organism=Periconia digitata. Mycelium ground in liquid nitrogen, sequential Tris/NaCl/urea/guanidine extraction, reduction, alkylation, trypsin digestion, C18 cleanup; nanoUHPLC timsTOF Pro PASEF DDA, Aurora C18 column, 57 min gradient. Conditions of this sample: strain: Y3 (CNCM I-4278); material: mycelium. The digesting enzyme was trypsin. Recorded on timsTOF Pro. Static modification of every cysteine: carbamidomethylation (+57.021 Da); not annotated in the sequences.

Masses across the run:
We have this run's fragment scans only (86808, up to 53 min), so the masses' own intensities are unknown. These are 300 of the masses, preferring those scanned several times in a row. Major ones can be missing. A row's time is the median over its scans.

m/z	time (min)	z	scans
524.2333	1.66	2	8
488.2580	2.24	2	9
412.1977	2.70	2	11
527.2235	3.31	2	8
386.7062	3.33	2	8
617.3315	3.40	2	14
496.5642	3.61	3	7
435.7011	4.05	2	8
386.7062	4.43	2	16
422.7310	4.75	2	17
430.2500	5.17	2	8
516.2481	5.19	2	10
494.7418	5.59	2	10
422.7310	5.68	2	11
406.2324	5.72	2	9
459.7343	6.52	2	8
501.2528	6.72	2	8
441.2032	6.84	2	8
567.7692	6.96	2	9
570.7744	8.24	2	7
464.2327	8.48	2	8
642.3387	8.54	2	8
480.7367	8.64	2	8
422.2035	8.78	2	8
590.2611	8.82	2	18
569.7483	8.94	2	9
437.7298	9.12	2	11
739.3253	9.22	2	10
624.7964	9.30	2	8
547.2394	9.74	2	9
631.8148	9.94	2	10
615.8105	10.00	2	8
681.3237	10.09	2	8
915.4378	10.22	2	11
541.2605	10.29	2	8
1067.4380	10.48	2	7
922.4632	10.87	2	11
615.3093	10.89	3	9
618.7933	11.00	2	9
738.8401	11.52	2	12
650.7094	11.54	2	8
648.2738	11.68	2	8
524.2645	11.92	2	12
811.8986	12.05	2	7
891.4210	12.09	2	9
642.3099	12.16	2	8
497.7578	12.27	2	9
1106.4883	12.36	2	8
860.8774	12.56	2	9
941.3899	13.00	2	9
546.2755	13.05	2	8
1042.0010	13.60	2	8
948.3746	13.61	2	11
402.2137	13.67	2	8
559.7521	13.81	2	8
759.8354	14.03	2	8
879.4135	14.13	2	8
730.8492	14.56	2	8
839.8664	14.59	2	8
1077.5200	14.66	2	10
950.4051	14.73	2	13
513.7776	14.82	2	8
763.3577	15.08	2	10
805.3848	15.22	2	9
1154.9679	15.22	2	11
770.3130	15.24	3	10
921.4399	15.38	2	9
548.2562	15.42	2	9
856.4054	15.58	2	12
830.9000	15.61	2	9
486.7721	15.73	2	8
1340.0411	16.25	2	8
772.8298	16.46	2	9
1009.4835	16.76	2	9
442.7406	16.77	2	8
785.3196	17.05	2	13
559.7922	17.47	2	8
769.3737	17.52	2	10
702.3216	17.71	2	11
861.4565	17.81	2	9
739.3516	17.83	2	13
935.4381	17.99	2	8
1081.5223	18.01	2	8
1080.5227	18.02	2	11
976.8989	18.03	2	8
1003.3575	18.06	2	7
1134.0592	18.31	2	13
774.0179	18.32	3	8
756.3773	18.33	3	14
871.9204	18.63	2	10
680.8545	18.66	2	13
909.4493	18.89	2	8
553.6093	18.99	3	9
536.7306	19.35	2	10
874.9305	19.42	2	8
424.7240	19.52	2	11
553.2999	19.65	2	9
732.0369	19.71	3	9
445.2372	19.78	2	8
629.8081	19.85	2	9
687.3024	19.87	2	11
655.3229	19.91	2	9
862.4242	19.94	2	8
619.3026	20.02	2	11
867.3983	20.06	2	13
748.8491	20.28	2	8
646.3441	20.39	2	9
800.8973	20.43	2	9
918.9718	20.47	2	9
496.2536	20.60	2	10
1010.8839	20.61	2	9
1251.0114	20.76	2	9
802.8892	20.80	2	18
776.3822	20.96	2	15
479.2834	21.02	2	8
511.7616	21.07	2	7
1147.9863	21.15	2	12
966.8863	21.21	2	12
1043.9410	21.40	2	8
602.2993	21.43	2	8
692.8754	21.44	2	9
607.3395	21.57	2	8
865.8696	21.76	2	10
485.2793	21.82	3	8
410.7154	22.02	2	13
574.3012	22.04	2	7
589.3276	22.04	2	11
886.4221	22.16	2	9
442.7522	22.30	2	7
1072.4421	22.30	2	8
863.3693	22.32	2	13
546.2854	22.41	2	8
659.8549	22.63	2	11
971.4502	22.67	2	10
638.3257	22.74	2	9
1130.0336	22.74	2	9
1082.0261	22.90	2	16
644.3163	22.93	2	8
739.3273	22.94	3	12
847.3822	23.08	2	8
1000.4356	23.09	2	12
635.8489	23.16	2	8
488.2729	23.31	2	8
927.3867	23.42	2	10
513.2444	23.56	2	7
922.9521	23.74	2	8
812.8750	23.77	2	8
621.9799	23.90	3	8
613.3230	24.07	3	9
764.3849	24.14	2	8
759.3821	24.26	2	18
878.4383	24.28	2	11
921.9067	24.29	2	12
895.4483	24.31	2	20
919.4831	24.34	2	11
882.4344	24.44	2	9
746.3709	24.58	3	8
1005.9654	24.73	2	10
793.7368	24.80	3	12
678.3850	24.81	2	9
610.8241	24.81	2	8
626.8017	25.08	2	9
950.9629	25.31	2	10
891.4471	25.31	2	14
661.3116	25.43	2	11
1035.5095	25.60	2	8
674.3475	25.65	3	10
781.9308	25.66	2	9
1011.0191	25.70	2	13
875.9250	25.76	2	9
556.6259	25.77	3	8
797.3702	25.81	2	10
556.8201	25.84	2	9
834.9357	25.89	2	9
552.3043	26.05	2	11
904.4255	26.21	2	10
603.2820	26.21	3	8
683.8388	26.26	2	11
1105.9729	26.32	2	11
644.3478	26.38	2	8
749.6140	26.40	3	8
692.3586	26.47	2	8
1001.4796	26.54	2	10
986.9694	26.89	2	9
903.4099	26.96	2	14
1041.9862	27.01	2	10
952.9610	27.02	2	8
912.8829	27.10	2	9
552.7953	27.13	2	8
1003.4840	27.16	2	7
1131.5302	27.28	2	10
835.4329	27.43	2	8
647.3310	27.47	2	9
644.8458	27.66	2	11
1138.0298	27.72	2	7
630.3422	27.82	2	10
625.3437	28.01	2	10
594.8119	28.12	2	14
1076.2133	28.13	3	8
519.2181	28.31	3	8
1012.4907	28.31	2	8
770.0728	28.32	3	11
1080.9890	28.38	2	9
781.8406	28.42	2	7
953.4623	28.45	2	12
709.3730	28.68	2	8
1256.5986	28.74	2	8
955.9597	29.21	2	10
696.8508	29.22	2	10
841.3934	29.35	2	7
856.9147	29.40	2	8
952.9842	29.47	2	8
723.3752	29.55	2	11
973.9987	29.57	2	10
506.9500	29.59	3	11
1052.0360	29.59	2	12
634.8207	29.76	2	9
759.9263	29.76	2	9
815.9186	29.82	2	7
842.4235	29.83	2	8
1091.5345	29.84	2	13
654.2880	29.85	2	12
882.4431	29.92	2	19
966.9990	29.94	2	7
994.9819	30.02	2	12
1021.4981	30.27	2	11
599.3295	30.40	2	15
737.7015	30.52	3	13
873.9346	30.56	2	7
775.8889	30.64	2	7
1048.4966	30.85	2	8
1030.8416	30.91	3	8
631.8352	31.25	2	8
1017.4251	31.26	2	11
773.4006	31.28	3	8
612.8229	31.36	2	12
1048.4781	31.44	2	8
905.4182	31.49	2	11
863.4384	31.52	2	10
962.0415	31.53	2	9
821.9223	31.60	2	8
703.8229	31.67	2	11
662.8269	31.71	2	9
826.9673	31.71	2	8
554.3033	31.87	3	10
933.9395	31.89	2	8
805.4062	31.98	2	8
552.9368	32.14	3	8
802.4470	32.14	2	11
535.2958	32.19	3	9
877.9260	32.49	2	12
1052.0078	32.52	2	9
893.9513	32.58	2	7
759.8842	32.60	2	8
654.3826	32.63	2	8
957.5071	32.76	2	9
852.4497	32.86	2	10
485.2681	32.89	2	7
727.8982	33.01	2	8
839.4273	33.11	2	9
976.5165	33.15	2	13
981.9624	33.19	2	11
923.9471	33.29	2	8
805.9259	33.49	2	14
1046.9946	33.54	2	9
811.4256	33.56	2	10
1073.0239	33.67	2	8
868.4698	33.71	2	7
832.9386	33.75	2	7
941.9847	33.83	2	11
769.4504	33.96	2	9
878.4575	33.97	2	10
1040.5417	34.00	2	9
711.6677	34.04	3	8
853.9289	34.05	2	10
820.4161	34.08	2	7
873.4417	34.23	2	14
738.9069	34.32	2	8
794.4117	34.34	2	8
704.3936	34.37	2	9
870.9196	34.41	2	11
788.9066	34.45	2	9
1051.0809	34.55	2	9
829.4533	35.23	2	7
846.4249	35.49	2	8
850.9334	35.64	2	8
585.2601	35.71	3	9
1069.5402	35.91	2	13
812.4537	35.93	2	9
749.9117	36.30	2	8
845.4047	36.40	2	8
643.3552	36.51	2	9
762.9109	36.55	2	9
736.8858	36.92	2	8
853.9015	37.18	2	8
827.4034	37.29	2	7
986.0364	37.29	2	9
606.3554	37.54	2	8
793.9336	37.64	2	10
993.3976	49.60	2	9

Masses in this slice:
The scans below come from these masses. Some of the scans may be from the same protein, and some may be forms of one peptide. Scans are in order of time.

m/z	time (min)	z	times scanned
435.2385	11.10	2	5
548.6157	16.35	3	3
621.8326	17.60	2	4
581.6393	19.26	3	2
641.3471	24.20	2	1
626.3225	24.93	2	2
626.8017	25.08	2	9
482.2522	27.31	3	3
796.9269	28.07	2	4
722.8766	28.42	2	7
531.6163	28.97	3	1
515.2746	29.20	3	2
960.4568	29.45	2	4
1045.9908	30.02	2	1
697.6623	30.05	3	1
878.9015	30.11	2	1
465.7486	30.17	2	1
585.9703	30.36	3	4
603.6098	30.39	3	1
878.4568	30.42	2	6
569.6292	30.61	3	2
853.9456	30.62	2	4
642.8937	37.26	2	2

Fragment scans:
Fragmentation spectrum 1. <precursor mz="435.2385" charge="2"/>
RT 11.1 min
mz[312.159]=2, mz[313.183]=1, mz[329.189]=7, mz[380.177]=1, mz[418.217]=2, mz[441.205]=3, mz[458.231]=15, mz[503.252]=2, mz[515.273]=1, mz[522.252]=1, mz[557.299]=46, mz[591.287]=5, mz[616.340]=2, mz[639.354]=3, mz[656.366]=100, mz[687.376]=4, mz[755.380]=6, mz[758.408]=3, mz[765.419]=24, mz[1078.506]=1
Matched peaks: 329.189 y3, 458.231 y4, 557.299 y5, 656.366 y6, 313.183 b3, 441.205 y4-17
First choice: NVVVEGPR
Probability correct: 99%
Other contenders: none found

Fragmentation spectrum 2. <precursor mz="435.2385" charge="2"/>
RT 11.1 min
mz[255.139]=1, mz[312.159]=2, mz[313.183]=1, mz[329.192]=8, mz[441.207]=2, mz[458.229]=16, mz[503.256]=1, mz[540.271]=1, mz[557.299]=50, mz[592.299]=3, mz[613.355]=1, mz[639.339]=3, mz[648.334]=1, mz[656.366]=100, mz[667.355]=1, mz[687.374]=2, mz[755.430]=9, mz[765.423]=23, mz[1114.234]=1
Same precursor as scan 1 and at about the same time. Shared peaks include that scan's b3, y3, y4, y5 and y6.
Matched peaks: 329.192 y3, 458.229 y4, 557.299 y5, 656.366 y6, 755.430 y7, 313.183 b3, 255.139 y2-17, 312.159 y3-17, 441.207 y4-17, 540.271 y5-17, 639.339 y6-17
First choice: NVVVEGPR
Probability correct: 99%
Other contenders: none found

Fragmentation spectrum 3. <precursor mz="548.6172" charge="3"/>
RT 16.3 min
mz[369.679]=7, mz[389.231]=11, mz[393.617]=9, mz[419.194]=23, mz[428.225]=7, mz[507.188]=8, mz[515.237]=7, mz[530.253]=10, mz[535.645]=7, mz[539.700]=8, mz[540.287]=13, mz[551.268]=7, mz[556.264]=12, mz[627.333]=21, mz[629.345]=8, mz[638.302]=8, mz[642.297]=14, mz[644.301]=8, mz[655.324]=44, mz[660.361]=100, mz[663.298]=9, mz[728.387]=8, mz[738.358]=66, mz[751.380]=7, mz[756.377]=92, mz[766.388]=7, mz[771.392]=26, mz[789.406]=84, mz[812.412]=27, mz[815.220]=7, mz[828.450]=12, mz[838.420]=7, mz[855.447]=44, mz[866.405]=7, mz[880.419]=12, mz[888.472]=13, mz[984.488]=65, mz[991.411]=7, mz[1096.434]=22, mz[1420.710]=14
Matched peaks: 660.361 y6, 789.406 y7, 888.472 y8, 556.264 b5, 655.324 b6, 756.377 b7, 855.447 b8, 428.225 b8(2+), 984.488 b9, 530.253 y5-17, 771.392 y7-18, 638.302 b6-17, 738.358 b7-18, 838.420 b8-17, 540.287 b10-18(2+), 627.333 a6, 728.387 a7
First choice: NMRPGVTVEISANQK
Probability correct: 90%
Other contenders: none found

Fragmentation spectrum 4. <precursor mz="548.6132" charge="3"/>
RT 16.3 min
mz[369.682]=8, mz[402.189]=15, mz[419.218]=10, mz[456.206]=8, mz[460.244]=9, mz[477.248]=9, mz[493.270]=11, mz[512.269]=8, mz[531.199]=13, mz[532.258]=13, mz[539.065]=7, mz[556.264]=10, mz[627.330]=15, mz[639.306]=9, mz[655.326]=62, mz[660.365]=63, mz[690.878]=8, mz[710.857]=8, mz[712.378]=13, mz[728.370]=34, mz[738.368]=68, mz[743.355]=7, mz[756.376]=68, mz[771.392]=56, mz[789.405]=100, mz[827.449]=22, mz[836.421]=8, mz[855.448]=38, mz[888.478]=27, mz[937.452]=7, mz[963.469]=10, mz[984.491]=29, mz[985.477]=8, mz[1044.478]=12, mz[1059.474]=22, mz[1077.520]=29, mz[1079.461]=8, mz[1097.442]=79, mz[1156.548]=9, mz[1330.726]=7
Same precursor as scan 3 and at about the same time. Shared peaks include that scan's b5, b6, b7, b8, b9, y6, y7 and y8.
Matched peaks: 460.244 y4, 660.365 y6, 789.405 y7, 888.478 y8, 402.189 b3, 556.264 b5, 655.326 b6, 756.376 b7, 855.448 b8, 984.491 b9, 771.392 y7-18, 690.878 y13-18(2+), 738.368 b7-18, 369.682 b7-18(2+), 419.218 b8-18(2+), 827.449 a8
First choice: NMRPGVTVEISANQK
Probability correct: 99%
Other contenders: none found

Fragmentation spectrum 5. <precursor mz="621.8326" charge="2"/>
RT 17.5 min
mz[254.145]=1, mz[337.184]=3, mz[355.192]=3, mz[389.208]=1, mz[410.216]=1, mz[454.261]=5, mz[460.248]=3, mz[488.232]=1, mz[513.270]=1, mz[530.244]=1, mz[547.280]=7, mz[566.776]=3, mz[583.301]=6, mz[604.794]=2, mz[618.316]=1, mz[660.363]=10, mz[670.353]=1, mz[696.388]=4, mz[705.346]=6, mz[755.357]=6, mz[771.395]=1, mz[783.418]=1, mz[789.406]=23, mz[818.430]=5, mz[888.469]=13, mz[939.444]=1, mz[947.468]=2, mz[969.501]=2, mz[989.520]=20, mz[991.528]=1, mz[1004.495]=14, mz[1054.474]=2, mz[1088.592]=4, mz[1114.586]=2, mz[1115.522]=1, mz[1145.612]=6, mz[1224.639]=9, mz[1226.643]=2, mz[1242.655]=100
Compared with scan 4, the neutral mass is about 401.17 Da lighter. Shared peaks include scan 4's y4, y6, y7 and y8.
Matched peaks: 389.208 y3, 460.248 y4, 547.280 y5, 660.363 y6, 789.406 y7, 888.469 y8, 989.520 y9, 1088.592 y10, 1145.612 y11, 254.145 b3, 355.192 b4, 454.261 b5, 583.301 b6, 696.388 b7, 783.418 b8, 530.244 y5-17, 771.395 y7-18, 337.184 b4-18, 1242.655 precursor
First choice: PGVTVEISANQK
Probability correct: 99%
Other contenders: none found

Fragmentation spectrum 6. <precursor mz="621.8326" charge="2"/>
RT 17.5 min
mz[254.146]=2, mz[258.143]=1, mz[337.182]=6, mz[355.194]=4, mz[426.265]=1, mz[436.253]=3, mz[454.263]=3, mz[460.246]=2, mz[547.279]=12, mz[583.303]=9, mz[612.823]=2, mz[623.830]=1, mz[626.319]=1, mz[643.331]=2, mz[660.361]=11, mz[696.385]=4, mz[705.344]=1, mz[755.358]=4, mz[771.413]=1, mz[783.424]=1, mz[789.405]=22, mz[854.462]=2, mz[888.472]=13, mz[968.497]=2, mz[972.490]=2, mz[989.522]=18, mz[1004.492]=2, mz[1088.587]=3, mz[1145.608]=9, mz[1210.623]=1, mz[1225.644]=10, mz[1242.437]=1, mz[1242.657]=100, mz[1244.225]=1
Same precursor as scan 5 and at about the same time. Recurring here: scan 5's y4, y5, y6, y7, y8, y9, y10 and y11.
Matched peaks: 460.246 y4, 547.279 y5, 660.361 y6, 789.405 y7, 888.472 y8, 989.522 y9, 1088.587 y10, 1145.608 y11, 254.146 b3, 355.194 b4, 454.263 b5, 583.303 b6, 696.385 b7, 783.424 b8, 854.462 b9, 968.497 b10, 258.143 y2-17, 643.331 y6-17, 972.490 y9-17, 337.182 b4-18, 436.253 b5-18, 426.265 a5, 612.823 precursor-18(2+), 1242.657 precursor
First choice: PGVTVEISANQK
Probability correct: 99%
Other contenders: none found

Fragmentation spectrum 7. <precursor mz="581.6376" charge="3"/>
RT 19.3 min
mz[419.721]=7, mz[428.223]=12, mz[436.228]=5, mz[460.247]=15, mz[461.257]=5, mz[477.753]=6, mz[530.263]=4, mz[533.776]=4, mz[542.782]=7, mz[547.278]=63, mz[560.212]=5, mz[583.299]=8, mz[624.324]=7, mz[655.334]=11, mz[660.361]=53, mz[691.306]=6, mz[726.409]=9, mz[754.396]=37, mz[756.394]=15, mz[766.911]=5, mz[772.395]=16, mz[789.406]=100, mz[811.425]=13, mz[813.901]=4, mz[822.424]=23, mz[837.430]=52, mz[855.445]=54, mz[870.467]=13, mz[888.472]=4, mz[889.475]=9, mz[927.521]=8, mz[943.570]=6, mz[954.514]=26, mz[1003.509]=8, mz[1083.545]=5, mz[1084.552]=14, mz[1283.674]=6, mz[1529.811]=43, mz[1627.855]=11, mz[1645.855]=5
Compared with scan 3, the neutral mass is about 99.06 Da heavier. Shared peaks include scan 3's y6, y7 and y8. Shifted by that mass, divided by the ion's charge: that scan's b5 to 655.334 (b6 here), b6 to 754.396 (b7 here), b7 to 855.445 (b8 here), b8 to 954.514 (b9 here), b8(2+) to 477.753 (b9(2+) here).
Matched peaks: 460.247 y4, 547.278 y5, 660.361 y6, 789.406 y7, 888.472 y8, 1529.811 y14, 822.424 y15(2+), 655.334 b6, 754.396 b7, 855.445 b8, 428.223 b8(2+), 954.514 b9, 477.753 b9(2+), 1083.545 b10, 1283.674 b12, 870.467 y8-18, 436.228 y8-17(2+), 756.394 y14-18(2+), 813.901 y15-17(2+), 837.430 b8-18, 533.776 b10-17(2+)
First choice: VNMRPGVTVEISANQK
Probability correct: 99%
Other contenders: none found

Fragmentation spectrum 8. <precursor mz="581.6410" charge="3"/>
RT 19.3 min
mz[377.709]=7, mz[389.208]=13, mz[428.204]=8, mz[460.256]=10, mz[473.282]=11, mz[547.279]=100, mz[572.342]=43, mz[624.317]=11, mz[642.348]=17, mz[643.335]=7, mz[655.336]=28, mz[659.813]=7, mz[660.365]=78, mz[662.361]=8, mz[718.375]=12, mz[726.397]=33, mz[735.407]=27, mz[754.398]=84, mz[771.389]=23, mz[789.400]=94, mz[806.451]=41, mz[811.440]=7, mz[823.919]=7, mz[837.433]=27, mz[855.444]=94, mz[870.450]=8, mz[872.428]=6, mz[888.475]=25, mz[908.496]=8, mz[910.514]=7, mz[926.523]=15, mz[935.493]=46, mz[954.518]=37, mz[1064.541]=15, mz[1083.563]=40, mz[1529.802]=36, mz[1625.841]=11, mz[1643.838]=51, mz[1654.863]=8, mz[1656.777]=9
Same precursor as scan 7 and at about the same time. Recurring here: scan 7's b9, b10, y4, y5, y6, y7, y8 and y14.
Matched peaks: 389.208 y3, 460.256 y4, 547.279 y5, 660.365 y6, 789.400 y7, 888.475 y8, 1529.802 y14, 1643.838 y15, 655.336 b6, 754.398 b7, 377.709 b7(2+), 855.444 b8, 954.518 b9, 1083.563 b10, 642.348 b12(2+), 643.335 y6-17, 771.389 y7-18, 1625.841 y15-18, 837.433 b8-18, 926.523 a9
First choice: VNMRPGVTVEISANQK
Probability correct: 99%
Other contenders: none found
Likely co-fragmented peptide: VEEAYVQGLR/2 at m/z 582.30, with 473.282 y4, 735.407 y6, 806.451 y7, 935.493 y8

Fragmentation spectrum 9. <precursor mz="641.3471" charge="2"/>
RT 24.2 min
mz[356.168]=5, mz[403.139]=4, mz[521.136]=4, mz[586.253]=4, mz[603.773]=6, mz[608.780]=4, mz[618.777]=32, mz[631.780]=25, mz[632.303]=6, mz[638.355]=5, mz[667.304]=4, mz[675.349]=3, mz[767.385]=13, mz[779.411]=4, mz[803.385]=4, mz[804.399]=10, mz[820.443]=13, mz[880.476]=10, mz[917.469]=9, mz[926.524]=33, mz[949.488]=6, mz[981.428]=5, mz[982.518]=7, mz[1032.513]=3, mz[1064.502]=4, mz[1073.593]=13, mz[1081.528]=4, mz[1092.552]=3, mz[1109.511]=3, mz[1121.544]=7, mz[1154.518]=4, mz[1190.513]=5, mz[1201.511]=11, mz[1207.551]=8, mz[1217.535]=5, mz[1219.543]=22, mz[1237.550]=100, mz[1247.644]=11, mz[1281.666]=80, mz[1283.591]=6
Matched peaks: 926.524 y8, 1073.593 y9, 356.168 b3, 779.411 b7
First choice: AHFPINVNIEK
Probability correct: 50%
Other contenders: none found

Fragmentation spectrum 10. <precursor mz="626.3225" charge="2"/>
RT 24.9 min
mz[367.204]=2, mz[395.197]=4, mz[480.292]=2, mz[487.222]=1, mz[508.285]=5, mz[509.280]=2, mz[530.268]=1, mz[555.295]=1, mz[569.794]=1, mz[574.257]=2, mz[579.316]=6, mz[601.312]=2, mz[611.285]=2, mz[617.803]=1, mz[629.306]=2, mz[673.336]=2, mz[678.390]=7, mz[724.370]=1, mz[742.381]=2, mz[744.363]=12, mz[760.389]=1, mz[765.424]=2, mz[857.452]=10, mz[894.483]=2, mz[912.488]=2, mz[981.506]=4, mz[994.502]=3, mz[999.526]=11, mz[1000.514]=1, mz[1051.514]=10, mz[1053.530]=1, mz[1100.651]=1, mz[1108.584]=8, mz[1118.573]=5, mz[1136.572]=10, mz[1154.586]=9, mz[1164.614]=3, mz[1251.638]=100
Matched peaks: 487.222 y4, 574.257 y5, 673.336 y6, 744.363 y7, 857.452 y8, 994.502 y9, 1051.514 y10, 1164.614 y11, 395.197 b4, 508.285 b5, 579.316 b6, 678.390 b7, 765.424 b8, 912.488 b9, 999.526 b10, 1136.572 b11, 894.483 b9-18, 981.506 b10-18, 1118.573 b11-18, 367.204 a4, 480.292 a5, 1108.584 a11, 617.803 precursor-17(2+), 1251.638 precursor
First choice: SLGHLAVSFSHP
Probability correct: 99%
Other contenders: none found

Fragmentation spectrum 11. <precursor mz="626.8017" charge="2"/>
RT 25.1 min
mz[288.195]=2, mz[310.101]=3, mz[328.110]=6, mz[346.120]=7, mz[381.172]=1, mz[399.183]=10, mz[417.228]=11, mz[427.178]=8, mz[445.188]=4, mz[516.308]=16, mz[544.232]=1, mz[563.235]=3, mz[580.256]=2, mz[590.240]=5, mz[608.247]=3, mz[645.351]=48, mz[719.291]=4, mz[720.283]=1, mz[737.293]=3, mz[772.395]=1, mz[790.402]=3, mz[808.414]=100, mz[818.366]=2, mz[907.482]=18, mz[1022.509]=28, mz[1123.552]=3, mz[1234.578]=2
Matched peaks: 516.308 y4, 645.351 y5, 808.414 y6, 907.482 y7, 1022.509 y8, 1123.552 y9, 346.120 b3, 445.188 b4, 608.247 b5, 737.293 b6, 790.402 y6-18, 328.110 b3-18, 427.178 b4-18, 590.240 b5-18, 719.291 b6-18, 580.256 a5
First choice: ETDVYEVEIR
Probability correct: 99%
Other contenders: none found

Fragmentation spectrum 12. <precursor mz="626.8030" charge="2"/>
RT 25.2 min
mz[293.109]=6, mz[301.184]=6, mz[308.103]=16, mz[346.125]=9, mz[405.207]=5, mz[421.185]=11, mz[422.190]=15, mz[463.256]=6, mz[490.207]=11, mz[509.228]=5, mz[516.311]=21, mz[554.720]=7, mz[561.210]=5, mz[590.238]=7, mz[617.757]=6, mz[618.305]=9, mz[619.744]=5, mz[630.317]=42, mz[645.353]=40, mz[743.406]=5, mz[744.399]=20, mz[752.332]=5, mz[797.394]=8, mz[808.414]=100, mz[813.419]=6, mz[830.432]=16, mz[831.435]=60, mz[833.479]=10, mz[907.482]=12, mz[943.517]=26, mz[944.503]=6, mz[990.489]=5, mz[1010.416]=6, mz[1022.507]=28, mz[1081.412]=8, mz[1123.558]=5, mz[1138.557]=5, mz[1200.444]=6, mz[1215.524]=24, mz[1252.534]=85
Same precursor as scan 11 and at about the same time. Recurring here: scan 11's b3, y4, y5, y6, y7, y8 and y9.
Matched peaks: 516.311 y4, 645.353 y5, 808.414 y6, 907.482 y7, 1022.507 y8, 1123.558 y9, 346.125 b3, 590.238 b5-18
First choice: ETDVYEVEIR
Probability correct: 99%
Other contenders: none found
Likely co-fragmented peptide: CFISIGTGNPGK/2 at m/z 625.81, with 301.184 y3, 308.103 b2, 421.185 b3, 630.317 y7, 830.432 y9, 943.517 y10

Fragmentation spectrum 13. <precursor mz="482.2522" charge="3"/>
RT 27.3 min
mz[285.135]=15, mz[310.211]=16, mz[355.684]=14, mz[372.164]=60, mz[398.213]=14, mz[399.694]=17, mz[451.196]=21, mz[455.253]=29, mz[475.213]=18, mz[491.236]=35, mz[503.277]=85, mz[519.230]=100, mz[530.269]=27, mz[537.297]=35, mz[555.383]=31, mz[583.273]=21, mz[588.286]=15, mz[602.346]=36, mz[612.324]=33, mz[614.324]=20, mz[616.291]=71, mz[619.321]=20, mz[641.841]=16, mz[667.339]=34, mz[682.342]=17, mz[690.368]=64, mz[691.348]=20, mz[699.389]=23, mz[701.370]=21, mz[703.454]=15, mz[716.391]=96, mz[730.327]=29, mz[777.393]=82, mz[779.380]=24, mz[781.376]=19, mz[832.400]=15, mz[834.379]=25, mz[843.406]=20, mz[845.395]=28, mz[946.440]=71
Matched peaks: 503.277 y4, 602.346 y5, 716.391 y6, 537.297 y9(2+), 372.164 b3, 519.230 b4, 843.406 b7, 455.253 y8-17(2+), 491.236 a4
First choice: YAHFPINVNIEK
Probability correct: 99%
Other contenders: none found

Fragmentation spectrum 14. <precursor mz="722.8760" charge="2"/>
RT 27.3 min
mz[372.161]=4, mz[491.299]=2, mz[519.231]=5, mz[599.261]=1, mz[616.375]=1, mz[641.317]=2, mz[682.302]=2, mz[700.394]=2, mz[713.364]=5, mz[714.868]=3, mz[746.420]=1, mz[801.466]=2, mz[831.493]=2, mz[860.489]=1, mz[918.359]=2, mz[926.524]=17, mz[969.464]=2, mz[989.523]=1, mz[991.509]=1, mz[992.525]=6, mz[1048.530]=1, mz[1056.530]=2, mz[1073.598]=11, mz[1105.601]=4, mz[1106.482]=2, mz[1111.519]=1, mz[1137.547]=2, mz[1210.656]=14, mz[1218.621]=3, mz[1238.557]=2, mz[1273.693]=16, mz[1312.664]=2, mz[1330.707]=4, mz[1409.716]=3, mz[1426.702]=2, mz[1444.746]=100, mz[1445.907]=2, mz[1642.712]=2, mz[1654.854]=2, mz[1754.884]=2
Matched peaks: 926.524 y8, 1073.598 y9, 1210.656 y10, 372.161 b3, 519.231 b4, 1056.530 b9, 641.317 b11-17(2+), 1444.746 precursor
First choice: YAHFPINVNIEK
Probability correct: 75%
Other contenders: none found

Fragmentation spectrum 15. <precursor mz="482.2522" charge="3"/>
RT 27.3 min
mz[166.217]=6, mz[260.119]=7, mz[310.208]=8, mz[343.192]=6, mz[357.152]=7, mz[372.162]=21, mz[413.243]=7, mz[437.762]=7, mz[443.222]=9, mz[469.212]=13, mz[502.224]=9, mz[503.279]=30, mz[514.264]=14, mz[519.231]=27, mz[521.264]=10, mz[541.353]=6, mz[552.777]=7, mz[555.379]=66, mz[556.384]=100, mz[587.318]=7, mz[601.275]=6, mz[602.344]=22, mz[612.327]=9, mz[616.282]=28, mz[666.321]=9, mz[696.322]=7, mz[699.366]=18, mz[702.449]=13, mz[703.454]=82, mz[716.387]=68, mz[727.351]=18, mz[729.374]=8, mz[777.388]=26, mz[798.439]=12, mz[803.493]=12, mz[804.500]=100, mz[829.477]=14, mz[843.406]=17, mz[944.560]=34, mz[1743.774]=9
The same precursor as scan 13 and at about the same time. Shared peaks include scan 13's b3, b4, b7, y4, y5 and y6.
Matched peaks: 503.279 y4, 602.344 y5, 716.387 y6, 829.477 y7, 372.162 b3, 519.231 b4, 260.119 b4(2+), 616.282 b5, 729.374 b6, 843.406 b7, 699.366 y6-17
First choice: YAHFPINVNIEK
Probability correct: 99%
Other contenders: none found

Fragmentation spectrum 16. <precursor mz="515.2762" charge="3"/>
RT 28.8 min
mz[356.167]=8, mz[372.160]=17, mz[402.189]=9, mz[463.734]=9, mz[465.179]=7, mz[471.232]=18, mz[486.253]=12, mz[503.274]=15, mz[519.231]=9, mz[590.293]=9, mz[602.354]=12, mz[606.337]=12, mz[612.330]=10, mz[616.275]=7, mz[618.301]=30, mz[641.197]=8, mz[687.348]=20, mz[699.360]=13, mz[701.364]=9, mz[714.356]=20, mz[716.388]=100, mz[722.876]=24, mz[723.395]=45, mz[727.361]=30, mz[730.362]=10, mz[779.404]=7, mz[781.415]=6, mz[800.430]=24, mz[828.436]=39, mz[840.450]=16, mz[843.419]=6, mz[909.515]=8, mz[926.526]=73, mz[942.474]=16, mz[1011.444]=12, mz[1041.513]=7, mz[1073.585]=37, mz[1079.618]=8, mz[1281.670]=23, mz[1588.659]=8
Compared with scan 13, the neutral mass is about 99.07 Da heavier. Recurring here: scan 13's y4, y5 and y6. Shifted by that mass: scan 13's b3 to 471.232 (b4 here), b4 to 618.301 (b5 here), b7 to 942.474 (b8 here).
Matched peaks: 503.274 y4, 602.354 y5, 716.388 y6, 926.526 y8, 1073.585 y9, 1281.670 y11, 722.876 y12(2+), 471.232 b4, 618.301 b5, 828.436 b7, 942.474 b8, 699.360 b12(2+), 486.253 y4-17, 714.356 y12-17(2+), 356.167 AHF internal, 519.231 YAHF internal
First choice: VYAHFPINVNIEK
Probability correct: 99%
Other contenders: none found

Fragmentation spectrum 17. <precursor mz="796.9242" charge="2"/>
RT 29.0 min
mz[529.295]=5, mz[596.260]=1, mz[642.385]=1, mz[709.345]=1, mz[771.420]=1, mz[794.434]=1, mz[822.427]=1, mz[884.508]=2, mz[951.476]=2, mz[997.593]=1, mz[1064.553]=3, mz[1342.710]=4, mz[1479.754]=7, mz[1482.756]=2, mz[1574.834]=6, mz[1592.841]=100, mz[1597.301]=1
Matched peaks: 529.295 y5, 642.385 y6, 771.420 y7, 884.508 y8, 997.593 y9, 1342.710 y12, 1479.754 y13, 596.260 b5, 709.345 b6, 822.427 b7, 951.476 b8, 1064.553 b9, 794.434 a7, 1592.841 precursor
First choice: IHSEELLEIPEGVK
Probability correct: 99%
Other contenders: none found

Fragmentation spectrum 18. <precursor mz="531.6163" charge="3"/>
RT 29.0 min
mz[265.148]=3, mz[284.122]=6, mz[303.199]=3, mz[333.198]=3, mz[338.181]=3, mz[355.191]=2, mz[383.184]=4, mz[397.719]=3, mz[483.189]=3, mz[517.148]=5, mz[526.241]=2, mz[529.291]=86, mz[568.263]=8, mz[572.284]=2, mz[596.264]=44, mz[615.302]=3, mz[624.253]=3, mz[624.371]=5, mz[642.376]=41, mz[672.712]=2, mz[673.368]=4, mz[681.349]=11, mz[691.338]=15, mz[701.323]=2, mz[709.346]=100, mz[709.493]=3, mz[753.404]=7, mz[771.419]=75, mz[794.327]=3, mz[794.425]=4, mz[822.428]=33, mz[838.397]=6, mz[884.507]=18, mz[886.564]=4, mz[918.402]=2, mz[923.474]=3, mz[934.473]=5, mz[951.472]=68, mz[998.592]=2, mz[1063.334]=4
The same neutral mass as scan 17, at another charge and at about the same time. Recurring here: that scan's b5, b6, b7, b8, y5, y6, y7 and y8.
Matched peaks: 303.199 y3, 529.291 y5, 265.148 y5(2+), 642.376 y6, 771.419 y7, 884.507 y8, 338.181 b3, 596.264 b5, 709.346 b6, 822.428 b7, 951.472 b8, 624.371 y6-18, 753.404 y7-18, 691.338 b6-18, 681.349 a6, 923.474 a8, 284.122 PEG internal
First choice: IHSEELLEIPEGVK
Probability correct: 99%
Other contenders: none found

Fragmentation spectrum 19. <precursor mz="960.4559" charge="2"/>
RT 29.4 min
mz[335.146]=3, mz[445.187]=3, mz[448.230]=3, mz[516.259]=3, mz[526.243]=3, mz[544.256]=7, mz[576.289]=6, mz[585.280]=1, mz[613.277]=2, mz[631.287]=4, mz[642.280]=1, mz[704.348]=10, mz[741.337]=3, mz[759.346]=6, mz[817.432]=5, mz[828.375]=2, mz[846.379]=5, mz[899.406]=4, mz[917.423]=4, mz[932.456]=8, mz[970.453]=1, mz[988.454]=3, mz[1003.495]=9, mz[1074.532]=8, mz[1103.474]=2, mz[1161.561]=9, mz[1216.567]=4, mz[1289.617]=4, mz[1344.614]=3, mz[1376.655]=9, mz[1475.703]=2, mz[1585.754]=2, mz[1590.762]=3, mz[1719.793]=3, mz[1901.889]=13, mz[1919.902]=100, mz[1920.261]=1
Matched peaks: 335.146 y2, 448.230 y3, 576.289 y4, 704.348 y5, 817.432 y6, 932.456 y7, 1003.495 y8, 1074.532 y9, 1161.561 y10, 1289.617 y11, 1376.655 y12, 1475.703 y13, 1590.762 y14, 1719.793 y15, 445.187 b4, 544.256 b5, 631.287 b6, 759.346 b7, 846.379 b8, 917.423 b9, 988.454 b10, 1103.474 b11, 1216.567 b12, 1344.614 b13, 1585.754 b15, 526.243 b5-18, 613.277 b6-18, 741.337 b7-18, 828.375 b8-18, 899.406 b9-18, 970.453 b10-18, 1919.902 precursor
First choice: SLEDVSQSAADIQQICR
Probability correct: 99%
Other contenders: none found

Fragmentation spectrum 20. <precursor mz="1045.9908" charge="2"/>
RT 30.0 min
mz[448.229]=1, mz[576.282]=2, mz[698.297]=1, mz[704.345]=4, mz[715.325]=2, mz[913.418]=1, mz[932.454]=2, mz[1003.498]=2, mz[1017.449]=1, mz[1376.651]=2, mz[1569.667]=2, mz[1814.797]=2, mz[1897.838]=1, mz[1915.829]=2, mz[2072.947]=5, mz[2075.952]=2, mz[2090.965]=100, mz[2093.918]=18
Compared with scan 19, the neutral mass is about 171.07 Da heavier. Shared peaks include scan 19's y3, y4, y5, y7, y8 and y12. Shifted by that mass: scan 19's b5 to 715.325 (b7 here), b8 to 1017.449 (b10 here).
Matched peaks: 448.229 y3, 576.282 y4, 704.345 y5, 932.454 y7, 1003.498 y8, 1376.651 y12, 715.325 b7, 1017.449 b10, 698.297 b7-17, 2090.965 precursor
First choice: GNSLEDVSQSAADIQQICR
Probability correct: 90%
Other contenders: none found

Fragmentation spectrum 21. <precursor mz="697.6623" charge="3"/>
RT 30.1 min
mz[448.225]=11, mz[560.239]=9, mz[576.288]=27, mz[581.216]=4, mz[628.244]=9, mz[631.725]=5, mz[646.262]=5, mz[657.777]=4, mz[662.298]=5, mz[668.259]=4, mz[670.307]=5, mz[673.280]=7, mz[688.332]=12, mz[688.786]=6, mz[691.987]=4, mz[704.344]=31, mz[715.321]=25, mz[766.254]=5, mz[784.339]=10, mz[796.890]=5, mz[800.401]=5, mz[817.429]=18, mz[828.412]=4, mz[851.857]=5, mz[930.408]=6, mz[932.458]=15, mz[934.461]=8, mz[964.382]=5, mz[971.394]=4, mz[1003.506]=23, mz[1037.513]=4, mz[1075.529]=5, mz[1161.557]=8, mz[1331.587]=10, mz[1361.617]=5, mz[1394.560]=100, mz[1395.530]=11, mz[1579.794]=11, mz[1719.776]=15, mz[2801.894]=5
Same neutral mass as scan 20, at another charge and at about the same time. Shared peaks include that scan's b7, y3, y4, y5 and y7.
Matched peaks: 448.225 y3, 576.288 y4, 704.344 y5, 817.429 y6, 932.458 y7, 1161.557 y10, 1719.776 y15, 715.321 b7, 930.408 b9, 800.401 y6-17, 784.339 b8-18, 691.987 precursor-17(3+)
First choice: GNSLEDVSQSAADIQQICR
Probability correct: 99%
Other contenders: none found

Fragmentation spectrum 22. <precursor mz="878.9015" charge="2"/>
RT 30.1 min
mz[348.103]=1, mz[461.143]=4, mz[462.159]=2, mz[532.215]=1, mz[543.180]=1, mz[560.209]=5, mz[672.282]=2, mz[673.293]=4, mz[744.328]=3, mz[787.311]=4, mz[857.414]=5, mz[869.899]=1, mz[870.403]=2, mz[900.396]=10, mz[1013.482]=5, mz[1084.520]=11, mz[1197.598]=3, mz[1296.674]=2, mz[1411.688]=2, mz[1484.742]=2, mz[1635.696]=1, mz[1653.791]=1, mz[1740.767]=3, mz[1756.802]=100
Matched peaks: 672.282 y5, 787.311 y6, 900.396 y7, 1013.482 y8, 1084.520 y9, 1197.598 y10, 1296.674 y11, 1411.688 y12, 461.143 b4, 560.209 b5, 673.293 b6, 744.328 b7, 857.414 b8, 543.180 b5-17, 532.215 a5, 869.899 precursor-18(2+), 870.403 precursor-17(2+), 1756.802 precursor
First choice: NCADVIAILDECHAR
Probability correct: 99%
Other contenders: none found

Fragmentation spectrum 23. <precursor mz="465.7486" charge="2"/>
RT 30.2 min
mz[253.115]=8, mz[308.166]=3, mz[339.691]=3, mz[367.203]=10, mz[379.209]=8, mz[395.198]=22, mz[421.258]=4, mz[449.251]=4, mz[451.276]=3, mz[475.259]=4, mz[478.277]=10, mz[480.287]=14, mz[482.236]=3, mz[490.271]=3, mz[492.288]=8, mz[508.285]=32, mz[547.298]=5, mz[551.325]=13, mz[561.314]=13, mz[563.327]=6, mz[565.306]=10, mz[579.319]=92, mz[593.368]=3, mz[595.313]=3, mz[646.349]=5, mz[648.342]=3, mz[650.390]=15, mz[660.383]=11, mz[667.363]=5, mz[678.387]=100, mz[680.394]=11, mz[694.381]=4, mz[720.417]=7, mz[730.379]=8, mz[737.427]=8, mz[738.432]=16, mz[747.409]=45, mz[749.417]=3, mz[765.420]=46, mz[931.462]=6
Relative to scan 10, this peptide measures about 321.15 Da lighter. Shared peaks include that scan's b4, b5, b6, b7 and b8. Moved by the same mass: that scan's y5 to 253.115 (y2 here), y10 to 730.379 (y7 here).
Matched peaks: 253.115 y2, 730.379 y7, 395.198 b4, 508.285 b5, 579.319 b6, 678.387 b7, 339.691 b7(2+), 765.420 b8, 490.271 b5-18, 561.314 b6-18, 660.383 b7-18, 747.409 b8-18, 367.203 a4, 480.287 a5, 551.325 a6, 650.390 a7, 737.427 a8, 308.166 LGH internal
First choice: SLGHLAVSF
Probability correct: 99%
Other contenders: none found

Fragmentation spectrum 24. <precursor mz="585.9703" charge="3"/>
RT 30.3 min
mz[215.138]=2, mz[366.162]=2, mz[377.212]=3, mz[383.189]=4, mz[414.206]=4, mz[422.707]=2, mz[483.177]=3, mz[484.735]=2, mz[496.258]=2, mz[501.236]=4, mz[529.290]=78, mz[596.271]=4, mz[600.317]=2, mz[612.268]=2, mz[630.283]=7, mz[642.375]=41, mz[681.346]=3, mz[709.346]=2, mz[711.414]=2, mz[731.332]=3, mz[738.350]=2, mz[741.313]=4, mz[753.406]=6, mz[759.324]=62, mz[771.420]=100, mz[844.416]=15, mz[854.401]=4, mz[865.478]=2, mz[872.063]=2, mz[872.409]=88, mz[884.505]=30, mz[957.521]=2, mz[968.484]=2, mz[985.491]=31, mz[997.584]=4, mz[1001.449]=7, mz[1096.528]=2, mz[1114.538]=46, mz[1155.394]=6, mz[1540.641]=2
Relative to scan 17, the neutral mass is about 163.06 Da heavier. The peaks in common include scan 17's y5, y6, y7, y8 and y9. Shifted by that mass: scan 17's b5 to 759.324 (b6 here), b6 to 872.409 (b7 here), b7 to 985.491 (b8 here), b8 to 1114.538 (b9 here).
Matched peaks: 529.290 y5, 642.375 y6, 771.420 y7, 884.505 y8, 997.584 y9, 414.206 b3, 501.236 b4, 630.283 b5, 759.324 b6, 872.409 b7, 985.491 b8, 1114.538 b9, 753.406 y7-18, 377.212 y7-18(2+), 612.268 b5-18, 741.313 b6-18, 854.401 b7-18, 1096.528 b9-18, 731.332 a6, 844.416 a7, 383.189 PEGV internal, 483.177 HSEE internal
First choice: YIHSEELLEIPEGVK
Probability correct: 99%
Other contenders: none found

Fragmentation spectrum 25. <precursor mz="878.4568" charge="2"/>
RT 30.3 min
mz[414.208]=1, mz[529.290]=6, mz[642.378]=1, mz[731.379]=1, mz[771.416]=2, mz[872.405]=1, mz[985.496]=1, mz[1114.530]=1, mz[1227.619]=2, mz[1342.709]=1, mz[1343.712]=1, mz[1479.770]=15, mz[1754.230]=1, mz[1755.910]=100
The same neutral mass as scan 24, at another charge and at about the same time. Shared peaks include that scan's b3, b7, b8, b9, y5, y6 and y7.
Matched peaks: 529.290 y5, 642.378 y6, 771.416 y7, 1342.709 y12, 1479.770 y13, 414.208 b3, 872.405 b7, 985.496 b8, 1114.530 b9, 1227.619 b10, 731.379 y13-18(2+), 1755.910 precursor, 1343.712 y12+i
First choice: YIHSEELLEIPEGVK
Probability correct: 90%
Other contenders: none found

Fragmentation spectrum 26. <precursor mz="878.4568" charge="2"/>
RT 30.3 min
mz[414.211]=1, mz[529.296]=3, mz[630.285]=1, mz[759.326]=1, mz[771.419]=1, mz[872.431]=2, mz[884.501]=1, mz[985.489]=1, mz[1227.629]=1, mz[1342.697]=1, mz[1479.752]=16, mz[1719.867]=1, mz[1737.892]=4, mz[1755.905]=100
Same precursor as scan 25 and at about the same time. Shared peaks include that scan's b3, b8, b10, y5, y7, y12 and y13.
Matched peaks: 529.296 y5, 771.419 y7, 884.501 y8, 1342.697 y12, 1479.752 y13, 414.211 b3, 630.285 b5, 759.326 b6, 985.489 b8, 1227.629 b10, 1755.905 precursor
First choice: YIHSEELLEIPEGVK
Probability correct: 99%
Other contenders: none found

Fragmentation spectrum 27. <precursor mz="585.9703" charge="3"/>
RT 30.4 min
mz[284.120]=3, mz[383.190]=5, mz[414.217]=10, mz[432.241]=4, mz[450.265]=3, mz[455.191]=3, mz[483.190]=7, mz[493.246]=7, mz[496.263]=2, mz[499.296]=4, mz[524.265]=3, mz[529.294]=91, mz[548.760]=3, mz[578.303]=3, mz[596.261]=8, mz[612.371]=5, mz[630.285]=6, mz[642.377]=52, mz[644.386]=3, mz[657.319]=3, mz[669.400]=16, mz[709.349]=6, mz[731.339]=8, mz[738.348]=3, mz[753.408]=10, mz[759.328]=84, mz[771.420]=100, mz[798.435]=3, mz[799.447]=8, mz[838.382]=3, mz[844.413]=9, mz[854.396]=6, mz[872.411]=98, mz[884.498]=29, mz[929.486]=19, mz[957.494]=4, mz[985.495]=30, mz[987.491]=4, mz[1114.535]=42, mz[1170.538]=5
The same precursor as scan 24 and at about the same time. Recurring here: scan 24's b6, b7, b8, b9, y5, y6, y7 and y8.
Matched peaks: 432.241 y4, 529.294 y5, 642.377 y6, 771.420 y7, 884.498 y8, 499.296 y9(2+), 414.217 b3, 630.285 b5, 759.328 b6, 872.411 b7, 985.495 b8, 493.246 b8(2+), 1114.535 b9, 753.408 y7-18, 854.396 b7-18, 548.760 b9-18(2+), 844.413 a7, 957.494 a8, 284.120 PEG internal, 383.190 PEGV internal
First choice: YIHSEELLEIPEGVK
Probability correct: 99%
Other contenders: none found

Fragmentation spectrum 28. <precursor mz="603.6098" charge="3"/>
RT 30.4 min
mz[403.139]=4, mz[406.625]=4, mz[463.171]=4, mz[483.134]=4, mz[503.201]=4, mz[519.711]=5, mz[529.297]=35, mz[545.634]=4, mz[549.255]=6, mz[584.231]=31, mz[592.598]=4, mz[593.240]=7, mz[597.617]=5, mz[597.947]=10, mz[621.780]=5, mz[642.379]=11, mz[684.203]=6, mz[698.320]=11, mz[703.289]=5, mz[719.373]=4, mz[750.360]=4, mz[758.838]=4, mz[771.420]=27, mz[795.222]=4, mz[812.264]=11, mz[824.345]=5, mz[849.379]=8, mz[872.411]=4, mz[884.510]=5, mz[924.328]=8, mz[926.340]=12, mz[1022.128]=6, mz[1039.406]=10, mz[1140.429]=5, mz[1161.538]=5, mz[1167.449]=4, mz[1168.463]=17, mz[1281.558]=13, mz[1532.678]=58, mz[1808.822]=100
Against scan 25, the neutral mass is about 52.91 Da heavier. Shared peaks include scan 25's y5, y6 and y7. Shifted by that mass: scan 25's b9 to 1167.449, y13 to 1532.678.
Matched peaks: 529.297 y5, 642.379 y6, 771.420 y7, 884.510 y8, 698.320 y12(2+), 1532.678 y13, 406.625 b6(2+), 463.171 b7(2+), 519.711 b8(2+), 1167.449 b9, 584.231 b9(2+), 597.617 precursor-18(3+), 597.947 precursor-17(3+), 1808.822 precursor
First choice: YIHSEELLEIPEGVK + an iron(III) ion in place of three protons (+52.911 Da) (site open)
Probability correct: 90%
Other contenders: none found

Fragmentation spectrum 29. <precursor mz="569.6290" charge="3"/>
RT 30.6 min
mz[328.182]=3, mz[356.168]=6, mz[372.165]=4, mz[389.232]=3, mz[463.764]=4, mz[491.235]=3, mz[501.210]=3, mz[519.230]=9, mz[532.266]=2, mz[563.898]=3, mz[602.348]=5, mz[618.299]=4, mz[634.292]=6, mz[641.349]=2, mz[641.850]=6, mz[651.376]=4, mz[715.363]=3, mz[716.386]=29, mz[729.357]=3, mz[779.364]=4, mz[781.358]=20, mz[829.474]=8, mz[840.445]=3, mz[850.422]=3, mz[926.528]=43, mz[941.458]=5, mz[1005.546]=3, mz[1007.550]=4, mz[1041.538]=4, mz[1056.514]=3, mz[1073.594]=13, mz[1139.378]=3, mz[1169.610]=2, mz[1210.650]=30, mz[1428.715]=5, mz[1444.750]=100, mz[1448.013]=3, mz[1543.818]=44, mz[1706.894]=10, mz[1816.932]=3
Relative to scan 16, this peptide measures about 163.06 Da heavier. The peaks in common include that scan's y5, y6, y8 and y9. Moved by the same mass: that scan's b4 to 634.292 (b5 here), b5 to 781.358 (b6 here), y11 to 1444.750 (y12 here).
Matched peaks: 389.232 y3, 602.348 y5, 716.386 y6, 829.474 y7, 926.528 y8, 463.764 y8(2+), 1073.594 y9, 1210.650 y10, 641.349 y11(2+), 1444.750 y12, 1543.818 y13, 634.292 b5, 781.358 b6, 356.168 AHF internal, 372.165 YAH internal, 519.230 YAHF internal, 651.376 PINVNI internal
First choice: YVYAHFPINVNIEK
Probability correct: 99%
Other contenders: none found

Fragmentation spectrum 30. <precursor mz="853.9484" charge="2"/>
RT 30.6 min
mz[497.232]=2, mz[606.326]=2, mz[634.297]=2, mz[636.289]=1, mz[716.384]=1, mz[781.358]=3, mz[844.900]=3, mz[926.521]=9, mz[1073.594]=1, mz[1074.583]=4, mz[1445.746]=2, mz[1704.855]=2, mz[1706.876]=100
The same neutral mass as scan 29, at another charge and at about the same time. The peaks in common include that scan's b5, b6, y6, y8 and y9.
Matched peaks: 716.384 y6, 926.521 y8, 1073.594 y9, 497.232 b4, 634.297 b5, 781.358 b6, 1706.876 precursor
First choice: YVYAHFPINVNIEK
Probability correct: 90%
Other contenders: none found

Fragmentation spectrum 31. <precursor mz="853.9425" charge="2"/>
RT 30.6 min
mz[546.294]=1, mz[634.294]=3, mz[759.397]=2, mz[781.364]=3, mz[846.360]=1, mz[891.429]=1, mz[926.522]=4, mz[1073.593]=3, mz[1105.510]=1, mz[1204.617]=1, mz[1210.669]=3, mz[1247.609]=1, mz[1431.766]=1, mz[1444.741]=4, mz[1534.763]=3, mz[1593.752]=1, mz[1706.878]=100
The same neutral mass as scan 29, in a different charge state and at about the same time. Shared peaks include scan 29's b5, b6, y8, y9, y10 and y12.
Matched peaks: 926.522 y8, 1073.593 y9, 1210.669 y10, 1444.741 y12, 634.294 b5, 781.364 b6, 1204.617 b10, 1431.766 b12, 1706.878 precursor
First choice: YVYAHFPINVNIEK
Probability correct: 90%
Other contenders: none found

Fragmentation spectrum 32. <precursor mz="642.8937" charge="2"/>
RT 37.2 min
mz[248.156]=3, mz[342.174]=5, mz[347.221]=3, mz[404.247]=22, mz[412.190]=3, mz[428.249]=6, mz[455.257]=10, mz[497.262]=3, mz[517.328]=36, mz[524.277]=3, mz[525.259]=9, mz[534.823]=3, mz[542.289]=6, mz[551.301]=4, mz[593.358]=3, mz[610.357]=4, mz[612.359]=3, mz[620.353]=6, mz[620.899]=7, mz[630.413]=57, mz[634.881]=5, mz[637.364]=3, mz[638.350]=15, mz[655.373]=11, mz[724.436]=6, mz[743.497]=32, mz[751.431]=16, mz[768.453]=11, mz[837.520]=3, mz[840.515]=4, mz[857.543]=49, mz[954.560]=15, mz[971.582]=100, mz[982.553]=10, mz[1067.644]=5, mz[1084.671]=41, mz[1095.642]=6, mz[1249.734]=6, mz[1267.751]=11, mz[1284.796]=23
Matched peaks: 248.156 y2, 347.221 y3, 404.247 y4, 517.328 y5, 630.413 y6, 743.497 y7, 857.543 y8, 971.582 y9, 1084.671 y10, 428.249 b4, 542.289 b5, 655.373 b6, 768.453 b7, 840.515 y8-17, 954.560 y9-17, 1067.644 y10-17, 524.277 b5-18, 525.259 b5-17, 637.364 b6-18, 638.350 b6-17, 751.431 b7-17, 342.174 INN internal, 455.257 LINN internal
First choice: SLINNLIIGVTK
Probability correct: 99%
Other contenders: none found

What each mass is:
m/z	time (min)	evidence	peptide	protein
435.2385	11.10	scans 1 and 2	NVVVEGPR	Large ribosomal subunit protein uL6 alpha-beta domain-containing protein (A0A9W4XJ65)
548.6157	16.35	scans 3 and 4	NMRPGVTVEISANQK	Large ribosomal subunit protein uL6 alpha-beta domain-containing protein (A0A9W4XJ65)
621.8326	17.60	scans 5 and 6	PGVTVEISANQK	Large ribosomal subunit protein uL6 alpha-beta domain-containing protein (A0A9W4XJ65)
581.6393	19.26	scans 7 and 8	VNMRPGVTVEISANQK	Large ribosomal subunit protein uL6 alpha-beta domain-containing protein (A0A9W4XJ65)
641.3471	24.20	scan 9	AHFPINVNIEK (only a guess)	Large ribosomal subunit protein uL6 alpha-beta domain-containing protein (A0A9W4XJ65), if the peptide is right
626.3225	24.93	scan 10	SLGHLAVSFSHP	Large ribosomal subunit protein uL6 alpha-beta domain-containing protein (A0A9W4XJ65)
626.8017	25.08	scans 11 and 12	ETDVYEVEIR	Large ribosomal subunit protein uL6 alpha-beta domain-containing protein (A0A9W4XJ65)
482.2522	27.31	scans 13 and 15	YAHFPINVNIEK	Large ribosomal subunit protein uL6 alpha-beta domain-containing protein (A0A9W4XJ65)
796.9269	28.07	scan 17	IHSEELLEIPEGVK	Large ribosomal subunit protein uL6 alpha-beta domain-containing protein (A0A9W4XJ65)
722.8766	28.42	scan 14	YAHFPINVNIEK (uncertain)	Large ribosomal subunit protein uL6 alpha-beta domain-containing protein (A0A9W4XJ65), if the peptide is right
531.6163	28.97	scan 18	IHSEELLEIPEGVK	Large ribosomal subunit protein uL6 alpha-beta domain-containing protein (A0A9W4XJ65)
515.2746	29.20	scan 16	VYAHFPINVNIEK	Large ribosomal subunit protein uL6 alpha-beta domain-containing protein (A0A9W4XJ65)
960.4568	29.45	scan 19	SLEDVSQSAADIQQICR	Large ribosomal subunit protein uL6 alpha-beta domain-containing protein (A0A9W4XJ65)
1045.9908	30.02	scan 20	GNSLEDVSQSAADIQQICR	Large ribosomal subunit protein uL6 alpha-beta domain-containing protein (A0A9W4XJ65)
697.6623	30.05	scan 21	GNSLEDVSQSAADIQQICR	Large ribosomal subunit protein uL6 alpha-beta domain-containing protein (A0A9W4XJ65)
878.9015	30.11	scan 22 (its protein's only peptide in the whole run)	NCADVIAILDECHAR	COX assembly mitochondrial protein (A0A9W4U4S1) (rests on one peptide)
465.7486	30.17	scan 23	SLGHLAVSF	Large ribosomal subunit protein uL6 alpha-beta domain-containing protein (A0A9W4XJ65)
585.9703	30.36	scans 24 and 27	YIHSEELLEIPEGVK	Large ribosomal subunit protein uL6 alpha-beta domain-containing protein (A0A9W4XJ65)
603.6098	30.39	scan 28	YIHSEELLEIPEGVK + an iron(III) ion in place of three protons (+52.911 Da) (site open)	Large ribosomal subunit protein uL6 alpha-beta domain-containing protein (A0A9W4XJ65)
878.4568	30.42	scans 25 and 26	YIHSEELLEIPEGVK	Large ribosomal subunit protein uL6 alpha-beta domain-containing protein (A0A9W4XJ65)
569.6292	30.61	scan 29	YVYAHFPINVNIEK	Large ribosomal subunit protein uL6 alpha-beta domain-containing protein (A0A9W4XJ65)
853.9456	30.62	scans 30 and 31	YVYAHFPINVNIEK	Large ribosomal subunit protein uL6 alpha-beta domain-containing protein (A0A9W4XJ65)
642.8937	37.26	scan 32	SLINNLIIGVTK	Large ribosomal subunit protein uL6 alpha-beta domain-containing protein (A0A9W4XJ65)

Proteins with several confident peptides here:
- Scans 1, 2, 3, 4, 5, 6, 7, 8, 10, 11, 12, 13, 15, 16, 17, 18, 19, 20, 21, 23, 24, 25, 26, 27, 28, 29, 30, 31 and 32: 15 peptides of Large ribosomal subunit protein uL6 alpha-beta domain-containing protein (PDIGIT_LOCUS110, A0A9W4XJ65). These scans cover residues 3-17, 24-31, 37-48, 73-84, 92-105, 108-117, 128-143 and 150-168 of its 194 residues. Scans 9 and 14 may belong here too.